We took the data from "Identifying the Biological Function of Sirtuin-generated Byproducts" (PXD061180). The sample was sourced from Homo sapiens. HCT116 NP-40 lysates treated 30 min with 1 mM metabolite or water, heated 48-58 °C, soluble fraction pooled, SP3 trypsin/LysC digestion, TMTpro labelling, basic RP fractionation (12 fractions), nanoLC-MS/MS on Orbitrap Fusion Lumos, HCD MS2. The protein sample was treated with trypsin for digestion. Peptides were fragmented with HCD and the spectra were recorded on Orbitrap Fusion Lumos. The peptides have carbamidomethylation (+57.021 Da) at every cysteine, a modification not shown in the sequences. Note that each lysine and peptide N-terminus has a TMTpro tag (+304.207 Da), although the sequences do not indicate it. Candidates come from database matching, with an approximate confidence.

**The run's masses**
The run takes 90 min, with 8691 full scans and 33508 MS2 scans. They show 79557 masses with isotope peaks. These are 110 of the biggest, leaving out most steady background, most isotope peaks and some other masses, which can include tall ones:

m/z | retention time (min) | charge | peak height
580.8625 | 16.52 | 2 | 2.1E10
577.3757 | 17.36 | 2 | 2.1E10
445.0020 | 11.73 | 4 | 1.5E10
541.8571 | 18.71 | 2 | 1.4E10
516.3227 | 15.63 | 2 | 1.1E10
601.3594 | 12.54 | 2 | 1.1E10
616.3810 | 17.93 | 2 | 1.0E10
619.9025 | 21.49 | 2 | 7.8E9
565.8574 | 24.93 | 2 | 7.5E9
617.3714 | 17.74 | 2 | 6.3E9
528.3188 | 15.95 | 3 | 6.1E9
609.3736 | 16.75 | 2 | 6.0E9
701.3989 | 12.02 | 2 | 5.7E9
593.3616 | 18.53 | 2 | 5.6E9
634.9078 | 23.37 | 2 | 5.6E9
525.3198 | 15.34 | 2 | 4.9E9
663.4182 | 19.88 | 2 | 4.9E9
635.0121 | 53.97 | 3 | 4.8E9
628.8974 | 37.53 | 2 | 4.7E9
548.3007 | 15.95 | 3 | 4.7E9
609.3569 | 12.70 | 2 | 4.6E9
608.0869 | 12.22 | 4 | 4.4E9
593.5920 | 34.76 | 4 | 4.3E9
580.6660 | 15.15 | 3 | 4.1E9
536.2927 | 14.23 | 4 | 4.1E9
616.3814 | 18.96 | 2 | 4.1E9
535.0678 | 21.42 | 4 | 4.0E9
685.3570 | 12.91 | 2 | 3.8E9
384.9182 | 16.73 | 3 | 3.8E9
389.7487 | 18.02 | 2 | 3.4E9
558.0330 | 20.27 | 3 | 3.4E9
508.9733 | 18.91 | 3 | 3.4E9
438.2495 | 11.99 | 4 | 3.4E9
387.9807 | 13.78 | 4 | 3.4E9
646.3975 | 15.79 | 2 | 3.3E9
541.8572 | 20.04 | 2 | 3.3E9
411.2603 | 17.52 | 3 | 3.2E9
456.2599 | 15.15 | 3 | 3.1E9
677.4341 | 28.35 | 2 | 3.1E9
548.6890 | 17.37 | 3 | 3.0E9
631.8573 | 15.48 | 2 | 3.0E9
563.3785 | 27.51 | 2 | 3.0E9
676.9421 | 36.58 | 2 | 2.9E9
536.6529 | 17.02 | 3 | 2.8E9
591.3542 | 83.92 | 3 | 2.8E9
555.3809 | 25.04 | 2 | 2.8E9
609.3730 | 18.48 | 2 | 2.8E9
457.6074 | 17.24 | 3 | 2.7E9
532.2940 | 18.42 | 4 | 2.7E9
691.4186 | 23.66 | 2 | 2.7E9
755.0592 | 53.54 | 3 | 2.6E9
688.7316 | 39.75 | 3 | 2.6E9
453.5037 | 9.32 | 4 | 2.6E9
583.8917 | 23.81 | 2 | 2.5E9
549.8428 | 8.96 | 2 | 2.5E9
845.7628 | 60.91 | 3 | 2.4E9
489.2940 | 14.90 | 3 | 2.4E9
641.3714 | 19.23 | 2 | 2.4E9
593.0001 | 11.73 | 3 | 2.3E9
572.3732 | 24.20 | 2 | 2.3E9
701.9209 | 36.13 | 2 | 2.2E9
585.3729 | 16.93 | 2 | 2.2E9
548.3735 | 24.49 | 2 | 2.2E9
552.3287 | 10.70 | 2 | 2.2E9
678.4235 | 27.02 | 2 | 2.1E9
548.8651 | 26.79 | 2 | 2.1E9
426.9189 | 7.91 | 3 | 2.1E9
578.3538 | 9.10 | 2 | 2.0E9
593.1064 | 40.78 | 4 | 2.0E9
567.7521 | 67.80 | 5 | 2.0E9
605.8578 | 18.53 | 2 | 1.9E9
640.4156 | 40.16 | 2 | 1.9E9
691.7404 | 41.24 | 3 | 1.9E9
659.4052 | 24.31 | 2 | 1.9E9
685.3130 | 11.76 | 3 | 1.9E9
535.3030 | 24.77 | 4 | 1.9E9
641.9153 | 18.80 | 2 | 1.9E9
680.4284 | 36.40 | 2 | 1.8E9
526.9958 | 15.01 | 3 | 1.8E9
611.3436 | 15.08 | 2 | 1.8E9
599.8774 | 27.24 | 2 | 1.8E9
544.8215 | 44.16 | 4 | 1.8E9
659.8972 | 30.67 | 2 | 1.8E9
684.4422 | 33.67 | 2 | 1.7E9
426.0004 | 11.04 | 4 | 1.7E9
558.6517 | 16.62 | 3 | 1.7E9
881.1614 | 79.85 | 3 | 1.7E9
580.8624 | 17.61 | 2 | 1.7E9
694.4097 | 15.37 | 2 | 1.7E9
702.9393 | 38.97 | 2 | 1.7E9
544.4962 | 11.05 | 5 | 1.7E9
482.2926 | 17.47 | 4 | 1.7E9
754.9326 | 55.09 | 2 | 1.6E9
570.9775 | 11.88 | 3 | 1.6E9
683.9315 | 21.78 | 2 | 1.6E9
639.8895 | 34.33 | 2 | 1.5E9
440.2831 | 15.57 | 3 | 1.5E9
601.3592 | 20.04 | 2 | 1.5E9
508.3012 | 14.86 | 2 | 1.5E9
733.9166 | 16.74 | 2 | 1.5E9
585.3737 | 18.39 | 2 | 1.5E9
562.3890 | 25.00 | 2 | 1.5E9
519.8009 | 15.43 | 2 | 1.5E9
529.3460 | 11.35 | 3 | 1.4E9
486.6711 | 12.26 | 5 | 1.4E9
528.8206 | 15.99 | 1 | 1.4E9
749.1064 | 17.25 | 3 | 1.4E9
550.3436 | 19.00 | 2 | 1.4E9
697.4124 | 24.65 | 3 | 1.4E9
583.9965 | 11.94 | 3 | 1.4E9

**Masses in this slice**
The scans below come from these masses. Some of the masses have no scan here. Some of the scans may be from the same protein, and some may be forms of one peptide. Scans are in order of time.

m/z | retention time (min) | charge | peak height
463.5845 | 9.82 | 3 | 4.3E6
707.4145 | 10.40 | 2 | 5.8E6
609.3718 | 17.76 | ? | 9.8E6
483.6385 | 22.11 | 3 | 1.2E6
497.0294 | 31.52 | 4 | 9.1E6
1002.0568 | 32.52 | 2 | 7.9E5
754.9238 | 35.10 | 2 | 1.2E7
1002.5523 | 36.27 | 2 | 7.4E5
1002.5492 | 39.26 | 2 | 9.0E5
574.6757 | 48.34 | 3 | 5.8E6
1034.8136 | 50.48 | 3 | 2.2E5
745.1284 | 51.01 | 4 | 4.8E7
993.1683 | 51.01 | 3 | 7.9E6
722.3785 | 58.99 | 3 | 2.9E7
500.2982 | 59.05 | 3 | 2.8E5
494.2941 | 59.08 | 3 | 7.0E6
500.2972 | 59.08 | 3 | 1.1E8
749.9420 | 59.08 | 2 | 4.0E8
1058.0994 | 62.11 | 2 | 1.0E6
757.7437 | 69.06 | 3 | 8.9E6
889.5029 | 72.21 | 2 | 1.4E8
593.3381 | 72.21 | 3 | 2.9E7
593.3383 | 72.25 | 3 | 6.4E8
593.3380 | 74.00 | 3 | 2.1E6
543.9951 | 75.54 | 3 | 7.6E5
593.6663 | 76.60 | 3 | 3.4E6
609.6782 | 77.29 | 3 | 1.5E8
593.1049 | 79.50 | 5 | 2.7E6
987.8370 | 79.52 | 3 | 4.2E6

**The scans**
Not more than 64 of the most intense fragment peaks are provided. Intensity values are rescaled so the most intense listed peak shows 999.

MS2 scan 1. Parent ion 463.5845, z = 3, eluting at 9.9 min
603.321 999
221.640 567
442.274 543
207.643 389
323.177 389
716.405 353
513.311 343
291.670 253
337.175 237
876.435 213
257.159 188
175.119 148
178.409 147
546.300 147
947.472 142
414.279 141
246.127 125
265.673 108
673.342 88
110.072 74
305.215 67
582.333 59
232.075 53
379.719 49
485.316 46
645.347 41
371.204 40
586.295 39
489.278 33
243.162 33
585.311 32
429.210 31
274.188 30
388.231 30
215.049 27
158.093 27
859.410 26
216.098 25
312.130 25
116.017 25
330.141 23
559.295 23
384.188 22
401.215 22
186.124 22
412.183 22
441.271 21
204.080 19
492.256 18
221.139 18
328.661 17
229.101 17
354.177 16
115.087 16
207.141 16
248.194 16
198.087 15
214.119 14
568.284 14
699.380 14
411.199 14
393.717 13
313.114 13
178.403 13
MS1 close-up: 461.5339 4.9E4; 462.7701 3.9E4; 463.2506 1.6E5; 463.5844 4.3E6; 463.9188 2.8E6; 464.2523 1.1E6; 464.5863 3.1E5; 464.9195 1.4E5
Candidate peptides: {"HACIGGTNVR": "high, 99%"}
From: Eukaryotic initiation factor 4A-I (EIF4A1, P60842) (or a close relative)
Assignments:
m/z 110.072: H immonium
m/z 158.093: y1-NH3
m/z 175.119: y1
m/z 186.124: internal-NV-CO
m/z 198.087: internal-TN-H2O
m/z 204.080: internal-AC-CO
m/z 214.119: internal-NV
m/z 216.098: internal-TN
m/z 221.640: b1 2+
m/z 232.075: internal-AC
m/z 257.159: b2 2+
m/z 274.188: y2
m/z 305.215: cleaved tag
m/z 330.141: internal-GGTN
m/z 337.175: b3 2+
m/z 371.204: y3-NH3
m/z 388.231: y3
m/z 393.717: b4 2+
m/z 414.279: a1
m/z 442.274: b1
m/z 485.316: a2
m/z 489.278: y4
m/z 492.256: b7-H2O 2+
m/z 513.311: b2
m/z 546.300: y5
m/z 585.311: y6-H2O
m/z 586.295: y6-NH3
m/z 603.321: y6
m/z 645.347: a3
m/z 673.342: b3
m/z 699.380: y7-NH3
m/z 716.405: y7
m/z 859.410: y8-NH3
m/z 876.435: y8
m/z 947.472: y9

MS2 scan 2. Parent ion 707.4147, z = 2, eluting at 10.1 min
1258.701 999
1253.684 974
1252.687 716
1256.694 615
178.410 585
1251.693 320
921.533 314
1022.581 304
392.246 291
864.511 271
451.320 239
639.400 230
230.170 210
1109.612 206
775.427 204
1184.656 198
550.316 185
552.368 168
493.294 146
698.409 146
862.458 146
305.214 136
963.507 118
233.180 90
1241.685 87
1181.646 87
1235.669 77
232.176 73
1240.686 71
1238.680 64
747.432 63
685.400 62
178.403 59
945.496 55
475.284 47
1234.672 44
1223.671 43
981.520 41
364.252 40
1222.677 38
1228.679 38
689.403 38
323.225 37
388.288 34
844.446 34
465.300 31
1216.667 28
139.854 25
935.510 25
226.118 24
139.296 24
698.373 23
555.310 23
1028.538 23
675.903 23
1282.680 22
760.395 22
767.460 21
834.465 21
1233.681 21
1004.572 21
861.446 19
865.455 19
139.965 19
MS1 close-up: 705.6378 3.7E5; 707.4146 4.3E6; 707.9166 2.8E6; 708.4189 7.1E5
Candidate peptides: {"STGPQSTK": "high, 99%"}
From: Protein arginine N-methyltransferase 3 (PRMT3, O60678)
Assignments:
m/z 305.214: cleaved tag
m/z 364.252: a1
m/z 392.246: b1
m/z 451.320: y1
m/z 465.300: a2
m/z 475.284: b2-H2O
m/z 493.294: b2
m/z 550.316: b3
m/z 552.368: y2
m/z 639.400: y3
m/z 698.409: parent-H2O 2+
m/z 747.432: a5
m/z 767.460: y4
m/z 775.427: b5
m/z 834.465: a6
m/z 844.446: b6-H2O
m/z 862.458: b6
m/z 864.511: y5
m/z 921.533: y6
m/z 935.510: a7
m/z 945.496: b7-H2O
m/z 963.507: b7
m/z 1004.572: y7-H2O
m/z 1022.581: y7

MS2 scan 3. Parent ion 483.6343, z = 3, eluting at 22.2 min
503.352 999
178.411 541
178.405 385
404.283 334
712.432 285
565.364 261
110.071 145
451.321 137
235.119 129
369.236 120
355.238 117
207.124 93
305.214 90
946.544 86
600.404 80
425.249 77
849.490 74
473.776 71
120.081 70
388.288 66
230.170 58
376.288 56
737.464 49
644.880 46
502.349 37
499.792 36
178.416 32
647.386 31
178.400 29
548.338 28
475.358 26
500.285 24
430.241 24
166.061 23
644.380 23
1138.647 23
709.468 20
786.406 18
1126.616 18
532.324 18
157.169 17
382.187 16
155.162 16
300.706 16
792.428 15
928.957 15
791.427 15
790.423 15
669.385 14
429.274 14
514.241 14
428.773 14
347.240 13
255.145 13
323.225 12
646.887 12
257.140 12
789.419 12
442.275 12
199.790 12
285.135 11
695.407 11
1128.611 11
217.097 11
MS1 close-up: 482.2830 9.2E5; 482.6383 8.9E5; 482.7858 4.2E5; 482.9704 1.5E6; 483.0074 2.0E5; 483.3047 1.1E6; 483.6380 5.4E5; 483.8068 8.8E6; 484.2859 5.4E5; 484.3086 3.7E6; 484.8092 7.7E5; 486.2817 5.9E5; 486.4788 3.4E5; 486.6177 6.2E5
Candidate peptides: {"VVPHFNK": "high, 99%"}
From: NEDD8-activating enzyme E1 catalytic subunit (UBA3, Q8TBC4)
Assignments:
m/z 110.071: H immonium
m/z 120.081: F immonium
m/z 207.124: internal-PH-CO
m/z 235.119: internal-PH
m/z 257.140: internal-HF-CO
m/z 285.135: internal-HF
m/z 305.214: cleaved tag
m/z 369.236: b4 2+
m/z 376.288: a1
m/z 382.187: internal-PHF
m/z 404.283: b1
m/z 425.249: y4 2+
m/z 451.321: y1
m/z 473.776: y5 2+
m/z 475.358: a2
m/z 499.792: b6 2+
m/z 503.352: b2
m/z 548.338: y2-NH3
m/z 565.364: y2
m/z 600.404: b3
m/z 695.407: y3-NH3
m/z 709.468: a4
m/z 712.432: y3
m/z 737.464: b4
m/z 849.490: y4
m/z 946.544: y5

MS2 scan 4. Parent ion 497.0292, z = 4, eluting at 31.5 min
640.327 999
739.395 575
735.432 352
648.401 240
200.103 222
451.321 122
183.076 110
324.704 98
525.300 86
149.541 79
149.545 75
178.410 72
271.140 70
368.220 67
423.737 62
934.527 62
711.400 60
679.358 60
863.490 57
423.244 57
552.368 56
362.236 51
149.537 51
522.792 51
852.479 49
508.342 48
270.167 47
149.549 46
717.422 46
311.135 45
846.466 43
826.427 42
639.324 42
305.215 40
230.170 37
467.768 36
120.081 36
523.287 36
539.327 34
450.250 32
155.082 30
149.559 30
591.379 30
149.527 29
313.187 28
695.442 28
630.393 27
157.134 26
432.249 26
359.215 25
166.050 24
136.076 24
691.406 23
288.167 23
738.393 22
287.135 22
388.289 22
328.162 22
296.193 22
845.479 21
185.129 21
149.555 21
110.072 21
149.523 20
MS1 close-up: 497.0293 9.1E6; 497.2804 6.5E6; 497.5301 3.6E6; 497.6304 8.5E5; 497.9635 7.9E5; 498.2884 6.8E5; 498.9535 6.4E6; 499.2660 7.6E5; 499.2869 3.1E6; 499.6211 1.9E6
Candidate peptides: {"GYDVIAQAQSGT(-h2o)GK": "fairly high, 90%"}
From: Eukaryotic initiation factor 4A-I (EIF4A1, P60842) (or a close relative)
Assignments:
m/z 136.076: Y immonium
m/z 157.134: internal-IA-CO
m/z 185.129: internal-IA
m/z 200.103: internal-AQ
m/z 271.140: internal-AQA
m/z 287.135: internal-AQS
m/z 296.193: y3 2+
m/z 305.215: cleaved tag
m/z 313.187: internal-IAQ
m/z 324.704: y4 2+
m/z 328.162: internal-QAQ
m/z 359.215: y5-H2O 2+
m/z 362.236: b1
m/z 368.220: y5 2+
m/z 423.244: y6-H2O 2+
m/z 423.737: y6-NH3 2+
m/z 432.249: y6 2+
m/z 451.321: y1
m/z 467.768: y7 2+
m/z 508.342: y2
m/z 522.792: y8-H2O 2+
m/z 523.287: y8-NH3 2+
m/z 525.300: b2
m/z 591.379: y3
m/z 630.393: y4-H2O
m/z 640.327: b3
m/z 648.401: y4
m/z 711.400: a4
m/z 717.422: y5-H2O
m/z 735.432: y5
m/z 739.395: b4
m/z 845.479: y6-H2O
m/z 846.466: y6-NH3
m/z 852.479: b5
m/z 863.490: y6
m/z 934.527: y7

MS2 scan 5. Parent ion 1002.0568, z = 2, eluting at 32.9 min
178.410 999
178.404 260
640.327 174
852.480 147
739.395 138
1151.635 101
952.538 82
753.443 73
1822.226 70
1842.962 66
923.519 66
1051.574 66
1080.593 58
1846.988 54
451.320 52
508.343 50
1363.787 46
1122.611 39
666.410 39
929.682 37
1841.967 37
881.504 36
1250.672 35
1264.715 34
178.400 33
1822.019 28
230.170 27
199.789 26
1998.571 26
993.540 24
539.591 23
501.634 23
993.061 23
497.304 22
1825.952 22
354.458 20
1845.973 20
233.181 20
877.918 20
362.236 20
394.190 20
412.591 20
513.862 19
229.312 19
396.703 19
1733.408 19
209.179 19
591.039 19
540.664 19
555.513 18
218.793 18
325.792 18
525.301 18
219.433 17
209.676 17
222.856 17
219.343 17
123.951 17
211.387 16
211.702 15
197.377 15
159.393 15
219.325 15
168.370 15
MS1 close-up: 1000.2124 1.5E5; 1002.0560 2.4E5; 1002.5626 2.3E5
Against scan 4, the neutral mass is about 18.01 Da heavier. Recurring here: scan 4's b1, b2, b3, b4, b5, y1 and y2. Moved by the same mass: scan 4's y4 to 666.410, y5 to 753.443, y6 to 881.504, y7 to 952.538.
Candidate peptides: {"GYDVIAQAQSGTGK": "high, 99%"}
From: Eukaryotic initiation factor 4A-I (EIF4A1, P60842) (or a close relative)
Assignments:
m/z 362.236: b1
m/z 451.320: y1
m/z 497.304: a2
m/z 508.343: y2
m/z 525.301: b2
m/z 640.327: b3
m/z 666.410: y4
m/z 739.395: b4
m/z 753.443: y5
m/z 852.480: b5
m/z 881.504: y6
m/z 923.519: b6
m/z 952.538: y7
m/z 993.061: parent-H2O 2+
m/z 993.540: parent-NH3 2+
m/z 1051.574: b7
m/z 1080.593: y8
m/z 1122.611: b8
m/z 1151.635: y9
m/z 1250.672: b9
m/z 1264.715: y10
m/z 1363.787: y11

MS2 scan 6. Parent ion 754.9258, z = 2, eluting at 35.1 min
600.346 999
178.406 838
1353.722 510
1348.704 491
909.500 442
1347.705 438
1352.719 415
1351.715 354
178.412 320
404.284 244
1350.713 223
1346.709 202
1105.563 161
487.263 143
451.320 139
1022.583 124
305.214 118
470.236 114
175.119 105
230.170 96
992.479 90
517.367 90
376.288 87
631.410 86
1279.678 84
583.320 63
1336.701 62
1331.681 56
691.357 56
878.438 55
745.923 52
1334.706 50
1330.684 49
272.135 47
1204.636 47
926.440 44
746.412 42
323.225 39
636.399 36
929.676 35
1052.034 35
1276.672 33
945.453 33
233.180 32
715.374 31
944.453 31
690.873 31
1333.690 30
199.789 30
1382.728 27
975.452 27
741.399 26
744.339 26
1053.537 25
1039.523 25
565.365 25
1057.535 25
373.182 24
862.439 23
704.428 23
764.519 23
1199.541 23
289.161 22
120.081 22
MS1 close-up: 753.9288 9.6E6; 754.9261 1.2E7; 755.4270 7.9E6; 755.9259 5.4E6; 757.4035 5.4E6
Candidate peptides: {"VINYDLPTNR": "high, 99%"}
From: Eukaryotic initiation factor 4A-I (EIF4A1, P60842) (or a close relative)
Assignments:
m/z 175.119: y1
m/z 272.135: y2-NH3
m/z 289.161: y2
m/z 305.214: cleaved tag
m/z 373.182: y3-NH3
m/z 376.288: a1
m/z 404.284: b1
m/z 470.236: y4-NH3
m/z 487.263: y4
m/z 517.367: b2
m/z 583.320: y5-NH3
m/z 600.346: y5
m/z 631.410: b3
m/z 715.374: y6
m/z 745.923: parent-H2O 2+
m/z 746.412: parent-NH3 2+
m/z 878.438: y7
m/z 909.500: b5
m/z 975.452: y8-NH3
m/z 992.479: y8
m/z 1022.583: b6
m/z 1105.563: y9

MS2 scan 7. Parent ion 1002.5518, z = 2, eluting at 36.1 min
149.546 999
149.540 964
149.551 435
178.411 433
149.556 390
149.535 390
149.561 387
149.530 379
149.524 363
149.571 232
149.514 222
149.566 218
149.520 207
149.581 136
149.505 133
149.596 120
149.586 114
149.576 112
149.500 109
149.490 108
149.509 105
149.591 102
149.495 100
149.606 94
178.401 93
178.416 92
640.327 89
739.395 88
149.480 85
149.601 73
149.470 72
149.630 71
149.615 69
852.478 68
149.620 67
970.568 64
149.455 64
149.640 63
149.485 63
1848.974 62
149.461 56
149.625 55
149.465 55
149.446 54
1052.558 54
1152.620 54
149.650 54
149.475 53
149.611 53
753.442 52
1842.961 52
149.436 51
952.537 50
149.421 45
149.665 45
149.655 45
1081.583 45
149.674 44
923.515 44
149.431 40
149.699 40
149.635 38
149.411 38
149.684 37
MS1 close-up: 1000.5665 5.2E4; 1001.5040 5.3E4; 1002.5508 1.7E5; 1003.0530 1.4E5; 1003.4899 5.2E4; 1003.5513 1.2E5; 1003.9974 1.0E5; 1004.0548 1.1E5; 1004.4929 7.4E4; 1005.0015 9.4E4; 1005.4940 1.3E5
Candidate peptides: {"GYDVIAQ(deam)AQSGTGK": "low, 40%"}
From: Eukaryotic initiation factor 4A-I (EIF4A1, P60842) (or a close relative), if the peptide is right
Assignments:
m/z 640.327: b3
m/z 739.395: b4
m/z 753.442: y5
m/z 852.478: b5
m/z 923.515: b6
m/z 952.537: y7
m/z 1052.558: b7
m/z 1081.583: y8
m/z 1152.620: y9

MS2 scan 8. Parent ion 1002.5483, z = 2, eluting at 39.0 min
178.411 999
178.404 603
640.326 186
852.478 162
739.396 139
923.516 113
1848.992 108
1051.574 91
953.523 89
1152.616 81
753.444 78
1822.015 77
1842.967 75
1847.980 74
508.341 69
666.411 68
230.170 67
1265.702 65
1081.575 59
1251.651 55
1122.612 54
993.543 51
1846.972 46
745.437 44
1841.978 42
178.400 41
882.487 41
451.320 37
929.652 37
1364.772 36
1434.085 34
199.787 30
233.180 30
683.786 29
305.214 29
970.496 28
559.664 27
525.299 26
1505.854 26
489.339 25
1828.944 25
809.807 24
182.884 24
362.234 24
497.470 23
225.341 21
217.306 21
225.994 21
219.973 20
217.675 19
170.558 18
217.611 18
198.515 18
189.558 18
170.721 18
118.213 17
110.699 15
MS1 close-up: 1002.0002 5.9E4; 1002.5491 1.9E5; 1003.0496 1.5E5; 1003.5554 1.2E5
Compared with scan 5, the neutral mass is about 0.98 Da heavier. The peaks in common include that scan's b5, b6, b7, b8, y1, y2, y4 and y5. Moved by the same mass: scan 5's b9 to 1251.651, y6 to 882.487, y7 to 953.523, y8 to 1081.575, y9 to 1152.616.
Candidate peptides: {"GYDVIAQAQ(deam)SGTGK": "high, 99%"}
From: Eukaryotic initiation factor 4A-I (EIF4A1, P60842) (or a close relative)
Assignments:
m/z 305.214: cleaved tag
m/z 362.234: b1
m/z 451.320: y1
m/z 508.341: y2
m/z 525.299: b2
m/z 640.326: b3
m/z 666.411: y4
m/z 739.396: b4
m/z 753.444: y5
m/z 852.478: b5
m/z 882.487: y6
m/z 923.516: b6
m/z 953.523: y7
m/z 993.543: parent-H2O 2+
m/z 1051.574: b7
m/z 1081.575: y8
m/z 1122.612: b8
m/z 1152.616: y9
m/z 1251.651: b9
m/z 1265.702: y10
m/z 1364.772: y11

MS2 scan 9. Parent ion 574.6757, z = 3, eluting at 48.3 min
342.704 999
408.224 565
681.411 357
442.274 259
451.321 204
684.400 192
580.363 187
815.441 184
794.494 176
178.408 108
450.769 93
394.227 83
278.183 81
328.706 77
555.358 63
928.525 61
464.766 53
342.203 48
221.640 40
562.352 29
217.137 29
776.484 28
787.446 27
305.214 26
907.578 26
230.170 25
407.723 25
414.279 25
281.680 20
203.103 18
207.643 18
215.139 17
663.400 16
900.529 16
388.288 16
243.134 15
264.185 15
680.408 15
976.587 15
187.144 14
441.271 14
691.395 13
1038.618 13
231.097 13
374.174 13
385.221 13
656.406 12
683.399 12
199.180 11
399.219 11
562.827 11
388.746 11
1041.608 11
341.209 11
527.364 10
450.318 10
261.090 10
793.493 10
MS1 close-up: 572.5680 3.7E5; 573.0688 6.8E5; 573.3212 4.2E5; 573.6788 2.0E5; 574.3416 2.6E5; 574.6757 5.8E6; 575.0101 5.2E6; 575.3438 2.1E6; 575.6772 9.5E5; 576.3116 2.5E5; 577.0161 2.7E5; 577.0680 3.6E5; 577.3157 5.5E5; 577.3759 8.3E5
Candidate peptides: {"HIEMILTEK": "high, 99%"}
From: Large ribosomal subunit protein uL22 (RPL17, P18621)
Assignments:
m/z 187.144: internal-LT-CO
m/z 203.103: internal-TE-CO
m/z 215.139: internal-LT
m/z 221.640: b1 2+
m/z 231.097: internal-TE
m/z 243.134: internal-IE
m/z 261.090: internal-EM
m/z 278.183: b2 2+
m/z 281.680: y2-H2O 2+
m/z 305.214: cleaved tag
m/z 341.209: y3 2+
m/z 342.704: b3 2+
m/z 374.174: internal-IEM
m/z 388.746: y4-H2O 2+
m/z 399.219: b4-H2O 2+
m/z 408.224: b4 2+
m/z 414.279: a1
m/z 442.274: b1
m/z 451.321: y1
m/z 464.766: b5 2+
m/z 527.364: a2
m/z 555.358: b2
m/z 562.352: y2-H2O
m/z 562.827: b7-H2O 2+
m/z 580.363: y2
m/z 656.406: a3
m/z 663.400: y3-H2O
m/z 681.411: y3
m/z 684.400: b3
m/z 776.484: y4-H2O
m/z 787.446: a4
m/z 794.494: y4
m/z 815.441: b4
m/z 900.529: a5
m/z 907.578: y5
m/z 928.525: b5
m/z 1038.618: y6
m/z 1041.608: b6

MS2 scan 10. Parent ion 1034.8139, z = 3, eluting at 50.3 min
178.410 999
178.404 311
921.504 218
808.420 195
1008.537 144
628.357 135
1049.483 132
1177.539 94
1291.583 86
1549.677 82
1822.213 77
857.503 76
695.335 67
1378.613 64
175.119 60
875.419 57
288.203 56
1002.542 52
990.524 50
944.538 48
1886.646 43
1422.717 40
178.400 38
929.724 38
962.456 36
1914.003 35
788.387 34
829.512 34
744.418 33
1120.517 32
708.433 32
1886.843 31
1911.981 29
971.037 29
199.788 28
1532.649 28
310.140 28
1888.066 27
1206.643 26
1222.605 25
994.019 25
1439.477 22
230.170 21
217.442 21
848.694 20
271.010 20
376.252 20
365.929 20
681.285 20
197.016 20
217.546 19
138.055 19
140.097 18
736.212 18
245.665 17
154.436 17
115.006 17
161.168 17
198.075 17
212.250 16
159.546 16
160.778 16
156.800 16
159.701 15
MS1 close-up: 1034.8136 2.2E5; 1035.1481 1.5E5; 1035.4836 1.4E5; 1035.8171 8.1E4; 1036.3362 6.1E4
Candidate peptides: {"GM(ox)EGLISPTEAM(ox)GNSNGASSSCPGWLR": "high, 99%"}
From: Serine/threonine-protein kinase Nek9 (NEK9, Q8TD19)
Assignments:
m/z 175.119: y1
m/z 288.203: y2
m/z 628.357: y5
m/z 695.335: b4
m/z 744.418: b5-CH4SO
m/z 788.387: y6
m/z 808.420: b5
m/z 857.503: b6-CH4SO
m/z 875.419: y7
m/z 921.504: b6
m/z 944.538: b7-CH4SO
m/z 962.456: y8
m/z 990.524: b7-H2O
m/z 1008.537: b7
m/z 1049.483: y9
m/z 1120.517: y10
m/z 1177.539: y11
m/z 1206.643: b9
m/z 1291.583: y12
m/z 1378.613: y13
m/z 1532.649: y15-NH3
m/z 1549.677: y15

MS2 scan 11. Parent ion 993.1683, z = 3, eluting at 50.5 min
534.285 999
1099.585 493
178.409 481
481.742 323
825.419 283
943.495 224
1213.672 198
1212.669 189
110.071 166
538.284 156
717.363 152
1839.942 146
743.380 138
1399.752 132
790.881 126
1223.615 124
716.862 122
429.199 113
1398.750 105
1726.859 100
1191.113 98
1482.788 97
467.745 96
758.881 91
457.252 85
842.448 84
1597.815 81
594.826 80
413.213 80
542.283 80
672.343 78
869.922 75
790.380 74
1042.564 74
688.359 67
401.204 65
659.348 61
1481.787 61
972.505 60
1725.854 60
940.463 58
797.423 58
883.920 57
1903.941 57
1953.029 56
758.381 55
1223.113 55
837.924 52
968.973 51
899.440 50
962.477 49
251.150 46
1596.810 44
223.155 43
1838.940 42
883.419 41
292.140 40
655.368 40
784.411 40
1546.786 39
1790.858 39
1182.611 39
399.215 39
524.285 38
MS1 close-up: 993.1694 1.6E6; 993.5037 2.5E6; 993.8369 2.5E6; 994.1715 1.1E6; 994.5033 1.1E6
Candidate peptides: {"NDPGHHIIEDM(ox)WLGVTVASQGPAGR": "high, 99%"}
From: Integrin alpha-3 (ITGA3, P26006)
Assignments:
m/z 110.071: H immonium
m/z 223.155: internal-HI-CO
m/z 251.150: internal-HI
m/z 292.140: internal-PGH
m/z 413.213: b5 2+
m/z 429.199: internal-PGHH
m/z 457.252: y5
m/z 481.742: b6 2+
m/z 534.285: b2
m/z 538.284: b7 2+
m/z 542.283: internal-PGHHI
m/z 594.826: b8 2+
m/z 655.368: internal-PGHHII
m/z 659.348: b9 2+
m/z 672.343: y7
m/z 688.359: b4
m/z 716.862: b10 2+
m/z 717.363: b10 2+ M+1
m/z 743.380: y8
m/z 790.380: b11 2+
m/z 790.881: b11 2+ M+1
m/z 797.423: a5
m/z 825.419: b5
m/z 842.448: y9
m/z 883.419: b12 2+
m/z 883.920: b12 2+ M+1
m/z 943.495: y10
m/z 962.477: b6
m/z 1042.564: y11
m/z 1099.585: y12
m/z 1212.669: y13
m/z 1213.672: y13 M+1
m/z 1398.750: y14
m/z 1399.752: y14 M+1
m/z 1481.787: y15-CH4SO
m/z 1482.788: y15-CH4SO M+1
m/z 1596.810: y16-CH4SO
m/z 1597.815: y16-CH4SO M+1
m/z 1725.854: y17-CH4SO
m/z 1726.859: y17-CH4SO M+1
m/z 1838.940: y18-CH4SO

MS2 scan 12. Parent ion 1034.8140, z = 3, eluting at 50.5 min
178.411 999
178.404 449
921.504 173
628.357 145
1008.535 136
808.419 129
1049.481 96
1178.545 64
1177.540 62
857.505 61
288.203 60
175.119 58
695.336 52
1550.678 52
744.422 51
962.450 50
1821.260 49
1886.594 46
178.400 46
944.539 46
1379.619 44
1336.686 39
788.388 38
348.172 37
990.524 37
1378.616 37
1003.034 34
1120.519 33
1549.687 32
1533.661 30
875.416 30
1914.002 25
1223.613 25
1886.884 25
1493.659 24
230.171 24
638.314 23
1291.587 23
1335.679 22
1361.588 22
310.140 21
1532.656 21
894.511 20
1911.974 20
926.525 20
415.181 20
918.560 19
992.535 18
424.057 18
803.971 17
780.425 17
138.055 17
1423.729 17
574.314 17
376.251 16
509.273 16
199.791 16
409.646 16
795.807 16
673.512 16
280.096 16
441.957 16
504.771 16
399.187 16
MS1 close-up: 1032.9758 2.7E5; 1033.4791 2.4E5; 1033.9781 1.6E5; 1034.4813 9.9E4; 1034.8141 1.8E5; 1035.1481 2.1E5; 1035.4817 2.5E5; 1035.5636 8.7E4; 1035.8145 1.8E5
Same precursor as scan 10 and at about the same time. The peaks in common include scan 10's y7, y8, y9, y10, y11, y12, y13 and y15.
Candidate peptides: {"GM(ox)EGLISPTEAM(ox)GNSNGASSSCPGWLR": "high, 99%"}
From: Serine/threonine-protein kinase Nek9 (NEK9, Q8TD19)
Assignments:
m/z 175.119: y1
m/z 288.203: y2
m/z 399.187: internal-PTEA
m/z 415.181: internal-SPTE
m/z 509.273: b2
m/z 574.314: b3-CH4SO
m/z 628.357: y5
m/z 638.314: b3
m/z 695.336: b4
m/z 744.422: b5-CH4SO
m/z 780.425: a5
m/z 788.388: y6
m/z 808.419: b5
m/z 857.505: b6-CH4SO
m/z 875.416: y7
m/z 921.504: b6
m/z 944.539: b7-CH4SO
m/z 962.450: y8
m/z 990.524: b7-H2O
m/z 1008.535: b7
m/z 1049.481: y9
m/z 1120.519: y10
m/z 1177.540: y11
m/z 1178.545: y11 M+1
m/z 1291.587: y12
m/z 1335.679: b10
m/z 1361.588: y13-NH3
m/z 1378.616: y13
m/z 1379.619: y13 M+1
m/z 1532.656: y15-NH3
m/z 1533.661: y15-NH3 M+1
m/z 1549.687: y15
m/z 1550.678: y15 M+1

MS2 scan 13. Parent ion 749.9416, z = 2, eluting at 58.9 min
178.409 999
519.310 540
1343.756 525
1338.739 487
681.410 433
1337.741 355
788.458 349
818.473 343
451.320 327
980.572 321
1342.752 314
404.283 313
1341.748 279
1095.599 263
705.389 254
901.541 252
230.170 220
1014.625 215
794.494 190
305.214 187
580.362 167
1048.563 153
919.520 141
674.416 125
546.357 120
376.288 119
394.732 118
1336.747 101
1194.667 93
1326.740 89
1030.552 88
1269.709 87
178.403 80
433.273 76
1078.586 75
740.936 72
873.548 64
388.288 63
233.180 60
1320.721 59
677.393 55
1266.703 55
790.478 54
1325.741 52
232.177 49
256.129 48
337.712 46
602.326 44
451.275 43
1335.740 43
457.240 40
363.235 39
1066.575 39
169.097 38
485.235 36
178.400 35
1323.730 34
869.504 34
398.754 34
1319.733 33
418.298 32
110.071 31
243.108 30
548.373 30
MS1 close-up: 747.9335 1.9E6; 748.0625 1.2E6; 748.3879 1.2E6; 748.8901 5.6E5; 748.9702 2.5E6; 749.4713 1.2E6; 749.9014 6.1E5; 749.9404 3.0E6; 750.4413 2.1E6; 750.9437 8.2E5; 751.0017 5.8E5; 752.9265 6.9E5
Candidate peptides: {"VDWLTEK": "high, 99%"}
From: Eukaryotic initiation factor 4A-I (EIF4A1, P60842) (or a close relative)
Assignments:
m/z 305.214: cleaved tag
m/z 376.288: a1
m/z 404.283: b1
m/z 451.320: y1
m/z 519.310: b2
m/z 580.362: y2
m/z 677.393: a3
m/z 681.410: y3
m/z 705.389: b3
m/z 740.936: parent-H2O 2+
m/z 790.478: a4
m/z 794.494: y4
m/z 818.473: b4
m/z 919.520: b5
m/z 980.572: y5
m/z 1030.552: b6-H2O
m/z 1048.563: b6
m/z 1095.599: y6

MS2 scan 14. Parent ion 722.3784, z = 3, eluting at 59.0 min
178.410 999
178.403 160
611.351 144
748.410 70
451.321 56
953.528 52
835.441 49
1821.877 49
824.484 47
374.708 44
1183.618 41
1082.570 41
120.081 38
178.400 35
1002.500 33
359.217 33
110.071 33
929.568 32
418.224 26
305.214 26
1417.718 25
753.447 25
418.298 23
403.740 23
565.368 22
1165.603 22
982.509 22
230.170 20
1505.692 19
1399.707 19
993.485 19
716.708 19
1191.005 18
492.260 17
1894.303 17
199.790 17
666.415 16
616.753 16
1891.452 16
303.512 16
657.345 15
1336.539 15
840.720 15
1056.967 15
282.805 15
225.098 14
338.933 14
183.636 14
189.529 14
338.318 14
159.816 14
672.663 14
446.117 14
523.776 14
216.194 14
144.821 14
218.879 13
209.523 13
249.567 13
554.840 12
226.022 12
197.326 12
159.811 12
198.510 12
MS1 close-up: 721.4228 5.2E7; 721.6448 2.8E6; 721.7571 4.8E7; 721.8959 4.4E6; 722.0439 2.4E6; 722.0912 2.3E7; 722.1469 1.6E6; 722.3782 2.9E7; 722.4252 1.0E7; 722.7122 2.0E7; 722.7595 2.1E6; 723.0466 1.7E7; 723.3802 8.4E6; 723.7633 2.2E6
Candidate peptides: {"LFTSAEETFSHCK": "high, 99%"}
From: Protein arginine N-methyltransferase 3 (PRMT3, O60678)
Assignments:
m/z 110.071: H immonium
m/z 120.081: F immonium
m/z 305.214: cleaved tag
m/z 374.708: y3 2+
m/z 418.224: y4 2+
m/z 418.298: b1
m/z 451.321: y1
m/z 565.368: b2
m/z 611.351: y2
m/z 666.415: b3
m/z 716.708: parent-NH3 3+
m/z 748.410: y3
m/z 753.447: b4
m/z 824.484: b5
m/z 835.441: y4
m/z 953.528: b6
m/z 982.509: y5
m/z 1082.570: b7
m/z 1165.603: b8-H2O
m/z 1183.618: b8
m/z 1399.707: b10-H2O
m/z 1417.718: b10

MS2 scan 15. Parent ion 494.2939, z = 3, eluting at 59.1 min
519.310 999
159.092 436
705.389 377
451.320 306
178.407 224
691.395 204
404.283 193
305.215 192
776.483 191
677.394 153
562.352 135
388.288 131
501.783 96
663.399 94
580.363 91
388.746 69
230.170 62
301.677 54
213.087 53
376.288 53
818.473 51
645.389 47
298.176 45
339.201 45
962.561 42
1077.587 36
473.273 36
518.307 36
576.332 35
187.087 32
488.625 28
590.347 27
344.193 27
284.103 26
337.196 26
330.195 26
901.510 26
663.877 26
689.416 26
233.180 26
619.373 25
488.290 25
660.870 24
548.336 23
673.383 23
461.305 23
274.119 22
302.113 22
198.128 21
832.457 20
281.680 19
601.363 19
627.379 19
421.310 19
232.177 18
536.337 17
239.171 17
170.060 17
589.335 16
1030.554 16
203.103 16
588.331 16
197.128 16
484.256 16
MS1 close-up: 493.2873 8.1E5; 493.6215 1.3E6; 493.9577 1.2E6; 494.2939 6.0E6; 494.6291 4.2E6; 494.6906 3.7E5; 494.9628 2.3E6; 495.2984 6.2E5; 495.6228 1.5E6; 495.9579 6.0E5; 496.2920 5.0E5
Against scan 13, this peptide measures about 18.01 Da lighter. Recurring here: scan 13's b1, b2, b3, b4, y1 and y2. Shifted by that mass: that scan's b5 to 901.510, b6 to 1030.554, y3 to 663.399, y4 to 776.483, y5 to 962.561.
Candidate peptides: {"VDWLT(-h2o)EK": "medium, 80%", "VDWLTE(-h2o)K": "very low, 10%"}
From: Eukaryotic initiation factor 4A-I (EIF4A1, P60842) (or a close relative)
Assignments under the best match:
m/z 159.092: W immonium
m/z 197.128: internal-LT(-h2o)
m/z 213.087: internal-T(-h2o)E
m/z 274.119: internal-DW-CO
m/z 281.680: y2-H2O 2+
m/z 302.113: internal-DW
m/z 305.215: cleaved tag
m/z 376.288: a1
m/z 388.746: y4 2+
m/z 404.283: b1
m/z 451.320: y1
m/z 473.273: y5-NH3 2+
m/z 488.290: parent-H2O 3+
m/z 488.625: parent-H2O 3+ M+1
m/z 519.310: b2
m/z 562.352: y2-H2O
m/z 580.363: y2
m/z 645.389: y3-H2O
m/z 663.399: y3
m/z 677.394: a3
m/z 705.389: b3
m/z 776.483: y4
m/z 818.473: b4
m/z 901.510: b5
m/z 962.561: y5
m/z 1030.554: b6
m/z 1077.587: y6

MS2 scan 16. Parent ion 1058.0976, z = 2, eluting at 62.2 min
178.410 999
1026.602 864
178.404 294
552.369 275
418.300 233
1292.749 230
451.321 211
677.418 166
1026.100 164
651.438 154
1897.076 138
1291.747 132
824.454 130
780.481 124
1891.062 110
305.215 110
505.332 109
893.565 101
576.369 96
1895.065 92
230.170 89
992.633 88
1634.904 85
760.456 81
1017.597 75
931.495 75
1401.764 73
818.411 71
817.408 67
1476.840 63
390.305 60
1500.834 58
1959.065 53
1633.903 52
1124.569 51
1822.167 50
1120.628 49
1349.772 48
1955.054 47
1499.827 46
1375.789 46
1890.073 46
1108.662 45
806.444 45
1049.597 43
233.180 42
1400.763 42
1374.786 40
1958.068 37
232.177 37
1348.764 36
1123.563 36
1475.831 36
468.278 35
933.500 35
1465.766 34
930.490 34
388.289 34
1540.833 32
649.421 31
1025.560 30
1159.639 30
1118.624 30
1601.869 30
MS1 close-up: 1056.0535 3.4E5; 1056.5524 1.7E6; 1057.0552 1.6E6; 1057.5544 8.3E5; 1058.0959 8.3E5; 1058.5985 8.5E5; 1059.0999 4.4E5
Candidate peptides: {"LSATM(ox)PSDVLEVTK": "high, 99%"}
From: Eukaryotic initiation factor 4A-I (EIF4A1, P60842)
Assignments:
m/z 305.215: cleaved tag
m/z 390.305: a1
m/z 418.300: b1
m/z 451.321: y1
m/z 505.332: b2
m/z 552.369: y2
m/z 576.369: b3
m/z 649.421: a4
m/z 651.438: y3
m/z 677.418: b4
m/z 760.456: b5-CH4SO
m/z 780.481: y4
m/z 806.444: b5-H2O
m/z 824.454: b5
m/z 893.565: y5
m/z 992.633: y6
m/z 1026.100: parent-CH4SO 2+
m/z 1123.563: b8
m/z 1291.747: y9
m/z 1374.786: y10-CH4SO
m/z 1375.789: y10-CH4SO M+1
m/z 1400.763: b11-CH4SO
m/z 1475.831: y11-CH4SO
m/z 1476.840: y11-CH4SO M+1
m/z 1499.827: b12-CH4SO
m/z 1500.834: b12-CH4SO M+1
m/z 1633.903: y13-CH4SO
m/z 1634.904: y13-CH4SO M+1

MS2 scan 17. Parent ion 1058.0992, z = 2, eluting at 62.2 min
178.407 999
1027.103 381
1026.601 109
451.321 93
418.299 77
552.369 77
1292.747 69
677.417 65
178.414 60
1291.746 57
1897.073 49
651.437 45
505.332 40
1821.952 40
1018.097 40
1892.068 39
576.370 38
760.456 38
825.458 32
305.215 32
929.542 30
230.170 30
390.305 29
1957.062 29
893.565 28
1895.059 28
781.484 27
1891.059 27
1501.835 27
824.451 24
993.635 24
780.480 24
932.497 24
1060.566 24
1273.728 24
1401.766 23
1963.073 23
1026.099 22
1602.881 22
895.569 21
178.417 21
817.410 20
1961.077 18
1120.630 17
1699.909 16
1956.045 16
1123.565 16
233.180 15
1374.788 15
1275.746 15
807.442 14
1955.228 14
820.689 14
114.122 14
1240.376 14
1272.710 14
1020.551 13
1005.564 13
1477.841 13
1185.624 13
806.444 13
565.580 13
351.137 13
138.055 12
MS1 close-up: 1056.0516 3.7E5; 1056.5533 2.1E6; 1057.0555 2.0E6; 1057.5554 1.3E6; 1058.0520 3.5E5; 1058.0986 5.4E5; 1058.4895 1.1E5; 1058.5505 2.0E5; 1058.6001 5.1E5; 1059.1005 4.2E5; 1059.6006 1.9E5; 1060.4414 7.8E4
Same precursor as scan 16 and at about the same time. Recurring here: scan 16's b5, b8, y1, y2, y3, y4, y5 and y9.
Candidate peptides: {"LSATM(ox)PSDVLEVTK": "high, 99%"}
From: Eukaryotic initiation factor 4A-I (EIF4A1, P60842)
Assignments:
m/z 305.215: cleaved tag
m/z 390.305: a1
m/z 418.299: b1
m/z 451.321: y1
m/z 505.332: b2
m/z 552.369: y2
m/z 576.370: b3
m/z 651.437: y3
m/z 677.417: b4
m/z 760.456: b5-CH4SO
m/z 780.480: y4
m/z 806.444: b5-H2O
m/z 824.451: b5
m/z 893.565: y5
m/z 1026.099: parent-CH4SO 2+
m/z 1123.565: b8
m/z 1273.728: y9-H2O
m/z 1291.746: y9
m/z 1292.747: y9 M+1
m/z 1374.788: y10-CH4SO

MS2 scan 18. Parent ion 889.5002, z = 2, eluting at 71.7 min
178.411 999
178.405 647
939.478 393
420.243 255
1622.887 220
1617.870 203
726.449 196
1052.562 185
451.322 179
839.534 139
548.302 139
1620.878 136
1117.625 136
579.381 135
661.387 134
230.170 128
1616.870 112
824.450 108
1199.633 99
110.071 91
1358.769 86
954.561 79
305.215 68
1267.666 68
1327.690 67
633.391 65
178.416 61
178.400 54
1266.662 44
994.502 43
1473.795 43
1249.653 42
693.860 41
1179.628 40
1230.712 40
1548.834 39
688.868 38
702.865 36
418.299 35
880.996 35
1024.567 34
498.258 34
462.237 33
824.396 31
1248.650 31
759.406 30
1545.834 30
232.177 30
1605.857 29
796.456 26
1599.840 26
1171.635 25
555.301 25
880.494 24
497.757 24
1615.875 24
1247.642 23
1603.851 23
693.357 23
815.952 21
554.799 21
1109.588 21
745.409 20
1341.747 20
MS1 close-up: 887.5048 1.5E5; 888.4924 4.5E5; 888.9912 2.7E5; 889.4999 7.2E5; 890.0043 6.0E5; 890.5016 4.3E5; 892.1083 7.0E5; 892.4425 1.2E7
Candidate peptides: {"DQIYDIFQK": "high, 99%"}
From: Eukaryotic initiation factor 4A-I (EIF4A1, P60842)
Assignments:
m/z 305.215: cleaved tag
m/z 420.243: b1
m/z 451.322: y1
m/z 548.302: b2
m/z 579.381: y2
m/z 633.391: a3
m/z 661.387: b3
m/z 726.449: y3
m/z 796.456: a4
m/z 824.450: b4
m/z 839.534: y4
m/z 880.494: parent-H2O 2+
m/z 880.996: parent-NH3 2+
m/z 939.478: b5
m/z 954.561: y5
m/z 1024.567: a6
m/z 1052.562: b6
m/z 1117.625: y6
m/z 1171.635: a7
m/z 1199.633: b7
m/z 1230.712: y7
m/z 1327.690: b8
m/z 1341.747: y8-NH3
m/z 1358.769: y8

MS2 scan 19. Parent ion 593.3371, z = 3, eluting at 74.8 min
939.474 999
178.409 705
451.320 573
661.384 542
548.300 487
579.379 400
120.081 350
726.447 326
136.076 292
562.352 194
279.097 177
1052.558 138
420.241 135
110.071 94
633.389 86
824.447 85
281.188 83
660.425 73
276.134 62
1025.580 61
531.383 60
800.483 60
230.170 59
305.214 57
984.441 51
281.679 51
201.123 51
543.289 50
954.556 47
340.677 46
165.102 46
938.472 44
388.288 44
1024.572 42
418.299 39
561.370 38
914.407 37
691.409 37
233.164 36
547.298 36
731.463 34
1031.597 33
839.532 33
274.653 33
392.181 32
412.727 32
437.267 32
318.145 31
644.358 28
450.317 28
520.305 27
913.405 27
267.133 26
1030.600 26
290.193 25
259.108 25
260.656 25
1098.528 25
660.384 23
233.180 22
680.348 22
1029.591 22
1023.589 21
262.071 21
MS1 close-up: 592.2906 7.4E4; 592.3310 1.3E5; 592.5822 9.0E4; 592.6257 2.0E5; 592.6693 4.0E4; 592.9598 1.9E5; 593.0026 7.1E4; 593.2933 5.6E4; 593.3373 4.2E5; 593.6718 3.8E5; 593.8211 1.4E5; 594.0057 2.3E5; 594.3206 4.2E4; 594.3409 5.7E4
The same neutral mass as scan 18, at another charge, but 3 min later. Shared peaks include that scan's b4, b5, b6, y1, y2, y3, y4 and y5.
Candidate peptides: {"DQIYDIFQK": "high, 99%"}
From: Eukaryotic initiation factor 4A-I (EIF4A1, P60842)
Assignments:
m/z 120.081: F immonium
m/z 136.076: Y immonium
m/z 276.134: internal-FQ
m/z 279.097: internal-YD
m/z 281.679: y2-NH3 2+
m/z 290.193: y2 2+
m/z 305.214: cleaved tag
m/z 392.181: internal-IYD
m/z 420.241: b1
m/z 451.320: y1
m/z 520.305: a2
m/z 548.300: b2
m/z 561.370: y2-H2O
m/z 562.352: y2-NH3
m/z 579.379: y2
m/z 633.389: a3
m/z 644.358: b3-NH3
m/z 661.384: b3
m/z 726.447: y3
m/z 824.447: b4
m/z 839.532: y4
m/z 939.474: b5
m/z 954.556: y5
m/z 1052.558: b6

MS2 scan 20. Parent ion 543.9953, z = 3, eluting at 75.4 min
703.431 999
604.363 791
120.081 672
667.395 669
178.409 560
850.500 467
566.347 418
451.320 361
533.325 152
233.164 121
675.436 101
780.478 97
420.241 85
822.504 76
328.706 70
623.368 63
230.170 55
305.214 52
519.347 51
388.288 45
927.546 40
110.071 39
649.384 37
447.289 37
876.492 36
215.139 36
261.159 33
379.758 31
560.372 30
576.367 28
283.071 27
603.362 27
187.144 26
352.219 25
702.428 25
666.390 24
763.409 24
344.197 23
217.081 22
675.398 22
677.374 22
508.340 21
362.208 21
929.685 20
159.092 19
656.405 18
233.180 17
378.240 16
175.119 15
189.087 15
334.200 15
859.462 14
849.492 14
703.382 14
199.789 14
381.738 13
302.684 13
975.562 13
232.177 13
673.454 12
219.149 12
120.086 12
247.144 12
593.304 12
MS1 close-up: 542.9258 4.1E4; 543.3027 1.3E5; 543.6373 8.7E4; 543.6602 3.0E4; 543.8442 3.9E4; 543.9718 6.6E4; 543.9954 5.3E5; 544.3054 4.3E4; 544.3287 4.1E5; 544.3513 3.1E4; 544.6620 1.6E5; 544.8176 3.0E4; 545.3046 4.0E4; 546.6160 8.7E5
Candidate peptides: {"DIAVFITDK": "high, 99%"}
From: Nucleolar protein 9 (NOP9, Q86U38)
Assignments:
m/z 120.081: F immonium
m/z 187.144: internal-IT-CO
m/z 189.087: internal-TD-CO
m/z 215.139: internal-IT
m/z 217.081: internal-TD
m/z 219.149: internal-VF-CO
m/z 233.164: internal-FI-CO
m/z 247.144: internal-VF
m/z 261.159: internal-FI
m/z 305.214: cleaved tag
m/z 334.200: y3 2+
m/z 344.197: internal-FIT-H2O
m/z 362.208: internal-FIT
m/z 381.738: y4-H2O 2+
m/z 420.241: b1
m/z 451.320: y1
m/z 533.325: b2
m/z 566.347: y2
m/z 576.367: a3
m/z 604.363: b3
m/z 649.384: y3-H2O
m/z 667.395: y3
m/z 675.436: a4
m/z 703.431: b4
m/z 780.478: y4
m/z 822.504: a5
m/z 850.500: b5
m/z 927.546: y5

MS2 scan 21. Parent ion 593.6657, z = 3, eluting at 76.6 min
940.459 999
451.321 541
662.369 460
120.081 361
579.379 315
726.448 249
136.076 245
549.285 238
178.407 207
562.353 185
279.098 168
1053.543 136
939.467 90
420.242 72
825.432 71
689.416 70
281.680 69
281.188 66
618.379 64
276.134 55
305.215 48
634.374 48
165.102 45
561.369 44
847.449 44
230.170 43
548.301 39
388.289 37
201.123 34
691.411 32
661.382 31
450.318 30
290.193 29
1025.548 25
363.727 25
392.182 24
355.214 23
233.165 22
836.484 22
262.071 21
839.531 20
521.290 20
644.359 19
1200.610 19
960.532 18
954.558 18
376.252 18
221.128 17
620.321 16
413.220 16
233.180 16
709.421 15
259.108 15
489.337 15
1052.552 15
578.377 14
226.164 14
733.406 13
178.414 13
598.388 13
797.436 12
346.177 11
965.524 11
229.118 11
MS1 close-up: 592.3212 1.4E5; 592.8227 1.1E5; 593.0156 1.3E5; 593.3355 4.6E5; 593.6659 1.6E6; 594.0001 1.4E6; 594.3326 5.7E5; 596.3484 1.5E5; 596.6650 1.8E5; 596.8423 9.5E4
Relative to scan 19, the neutral mass is about 0.99 Da heavier. The peaks in common include that scan's b1, y1, y2, y2 2+, y3, y4 and y5. Shifted by that mass: scan 19's b2 to 549.285, b3 to 662.369, b4 to 825.432, b5 to 940.459, b6 to 1053.543.
Candidate peptides: {"DQ(deam)IYDIFQK": "high, 99%"}
From: Eukaryotic initiation factor 4A-I (EIF4A1, P60842)
Assignments:
m/z 120.081: F immonium
m/z 136.076: Y immonium
m/z 201.123: internal-DI-CO
m/z 226.164: y1 2+
m/z 229.118: internal-DI
m/z 276.134: internal-FQ
m/z 279.098: internal-YD
m/z 281.680: y2-NH3 2+
m/z 290.193: y2 2+
m/z 305.215: cleaved tag
m/z 355.214: y3-NH3 2+
m/z 363.727: y3 2+
m/z 392.182: internal-IYD
m/z 420.242: b1
m/z 451.321: y1
m/z 521.290: a2
m/z 549.285: b2
m/z 561.369: y2-H2O
m/z 562.353: y2-NH3
m/z 579.379: y2
m/z 634.374: a3
m/z 644.359: b3-H2O
m/z 662.369: b3
m/z 709.421: y3-NH3
m/z 726.448: y3
m/z 797.436: a4
m/z 825.432: b4
m/z 839.531: y4
m/z 940.459: b5
m/z 954.558: y5
m/z 1025.548: a6
m/z 1053.543: b6
m/z 1200.610: b7

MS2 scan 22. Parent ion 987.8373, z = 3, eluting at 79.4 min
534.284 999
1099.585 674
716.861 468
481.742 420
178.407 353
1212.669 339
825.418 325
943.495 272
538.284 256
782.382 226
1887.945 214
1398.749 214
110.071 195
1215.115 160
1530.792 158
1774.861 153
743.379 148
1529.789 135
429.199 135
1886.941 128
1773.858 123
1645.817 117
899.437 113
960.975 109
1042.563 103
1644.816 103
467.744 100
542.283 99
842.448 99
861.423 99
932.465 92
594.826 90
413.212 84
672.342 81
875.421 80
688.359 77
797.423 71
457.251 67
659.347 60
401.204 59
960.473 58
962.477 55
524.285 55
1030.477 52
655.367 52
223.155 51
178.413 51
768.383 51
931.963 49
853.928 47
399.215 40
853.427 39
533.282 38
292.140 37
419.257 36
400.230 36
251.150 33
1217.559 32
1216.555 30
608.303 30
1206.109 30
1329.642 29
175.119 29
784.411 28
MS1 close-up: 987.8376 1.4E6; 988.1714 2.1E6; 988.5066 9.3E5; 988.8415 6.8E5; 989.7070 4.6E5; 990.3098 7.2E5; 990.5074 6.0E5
Against scan 11, this peptide measures about 15.99 Da lighter. Recurring here: scan 11's y7, y8, y9, y10, y11, y12, y13 and y14. Shifted by that mass, divided by the ion's charge: scan 11's b11 2+ to 782.382, b12 2+ to 875.421.
Candidate peptides: {"NDPGHHIIEDMWLGVTVASQGPAGR": "high, 99%"}
From: Integrin alpha-3 (ITGA3, P26006)
Assignments:
m/z 110.071: H immonium
m/z 175.119: y1
m/z 223.155: internal-HI-CO
m/z 251.150: internal-HI
m/z 292.140: internal-PGH
m/z 400.230: y4
m/z 413.212: b5 2+
m/z 419.257: b1
m/z 429.199: internal-PGHH
m/z 457.251: y5
m/z 481.742: b6 2+
m/z 534.284: b2
m/z 538.284: b7 2+
m/z 542.283: internal-PGHHI
m/z 594.826: b8 2+
m/z 655.367: internal-PGHHII
m/z 659.347: b9 2+
m/z 672.342: y7
m/z 688.359: b4
m/z 716.861: b10 2+
m/z 743.379: y8
m/z 782.382: b11 2+
m/z 797.423: a5
m/z 825.418: b5
m/z 842.448: y9
m/z 875.421: b12 2+
m/z 931.963: b13 2+
m/z 932.465: b13 2+ M+1
m/z 943.495: y10
m/z 960.473: b14 2+
m/z 960.975: b14 2+ M+1
m/z 962.477: b6
m/z 1042.563: y11
m/z 1099.585: y12
m/z 1206.109: y23-NH3 2+
m/z 1212.669: y13
m/z 1398.749: y14
m/z 1529.789: y15
m/z 1530.792: y15 M+1
m/z 1644.816: y16
m/z 1645.817: y16 M+1
m/z 1773.858: y17
m/z 1774.861: y17 M+1
m/z 1886.941: y18
m/z 1887.945: y18 M+1

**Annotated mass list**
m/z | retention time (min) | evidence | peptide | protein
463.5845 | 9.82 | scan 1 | HACIGGTNVR | EIF4A1 (or a close relative)
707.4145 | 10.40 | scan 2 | STGPQSTK | PRMT3
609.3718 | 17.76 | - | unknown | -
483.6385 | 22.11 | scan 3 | VVPHFNK | UBA3
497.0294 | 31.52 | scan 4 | GYDVIAQAQSGT(-h2o)GK | EIF4A1 (or a close relative)
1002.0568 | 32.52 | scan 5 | GYDVIAQAQSGTGK | EIF4A1 (or a close relative)
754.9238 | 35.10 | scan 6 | VINYDLPTNR | EIF4A1 (or a close relative)
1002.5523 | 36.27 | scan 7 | GYDVIAQ(deam)AQSGTGK (only a guess) | EIF4A1 (or a close relative), if the peptide is right
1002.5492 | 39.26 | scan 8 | GYDVIAQAQ(deam)SGTGK | EIF4A1 (or a close relative)
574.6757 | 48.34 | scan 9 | HIEMILTEK | RPL17
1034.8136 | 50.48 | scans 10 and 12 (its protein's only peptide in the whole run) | GM(ox)EGLISPTEAM(ox)GNSNGASSSCPGWLR | NEK9 (rests on one peptide)
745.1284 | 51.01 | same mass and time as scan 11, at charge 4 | NDPGHHIIEDM(ox)WLGVTVASQGPAGR | ITGA3
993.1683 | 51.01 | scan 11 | NDPGHHIIEDM(ox)WLGVTVASQGPAGR | ITGA3
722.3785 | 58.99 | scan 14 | LFTSAEETFSHCK | PRMT3
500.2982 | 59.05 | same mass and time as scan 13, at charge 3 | VDWLTEK | EIF4A1 (or a close relative)
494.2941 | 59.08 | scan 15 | VDWLT(-h2o)EK (site uncertain) | EIF4A1 (or a close relative)
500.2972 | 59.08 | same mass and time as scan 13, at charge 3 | VDWLTEK | EIF4A1 (or a close relative)
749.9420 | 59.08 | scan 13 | VDWLTEK | EIF4A1 (or a close relative)
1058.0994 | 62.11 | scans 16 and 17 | LSATM(ox)PSDVLEVTK | EIF4A1
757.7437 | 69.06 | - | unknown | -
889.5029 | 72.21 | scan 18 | DQIYDIFQK | EIF4A1
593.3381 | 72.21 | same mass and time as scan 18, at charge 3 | DQIYDIFQK | EIF4A1
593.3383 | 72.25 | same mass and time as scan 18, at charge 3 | DQIYDIFQK | EIF4A1
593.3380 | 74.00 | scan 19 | DQIYDIFQK | EIF4A1
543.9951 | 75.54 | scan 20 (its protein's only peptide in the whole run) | DIAVFITDK | NOP9 (rests on one peptide)
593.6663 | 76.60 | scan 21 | DQ(deam)IYDIFQK | EIF4A1
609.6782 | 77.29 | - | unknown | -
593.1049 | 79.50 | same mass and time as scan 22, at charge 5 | NDPGHHIIEDMWLGVTVASQGPAGR | ITGA3
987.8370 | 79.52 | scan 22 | NDPGHHIIEDMWLGVTVASQGPAGR | ITGA3

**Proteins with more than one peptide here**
- Scans 1, 4, 5, 6, 8, 13, 15, 16, 17, 18, 19 and 21: 6 peptides of Eukaryotic initiation factor 4A-I (EIF4A1, P60842). These scans cover residues 69-82, 132-141, 194-202, 212-225, 285-291 and 344-353 of its 406 residues. 4 of the peptides could also come from a close relative. Scan 7 may belong here too.
- Scans 2 and 14: 2 peptides of Protein arginine N-methyltransferase 3 (PRMT3, O60678). These scans cover residues 56-68 and 470-477 of its 531 residues.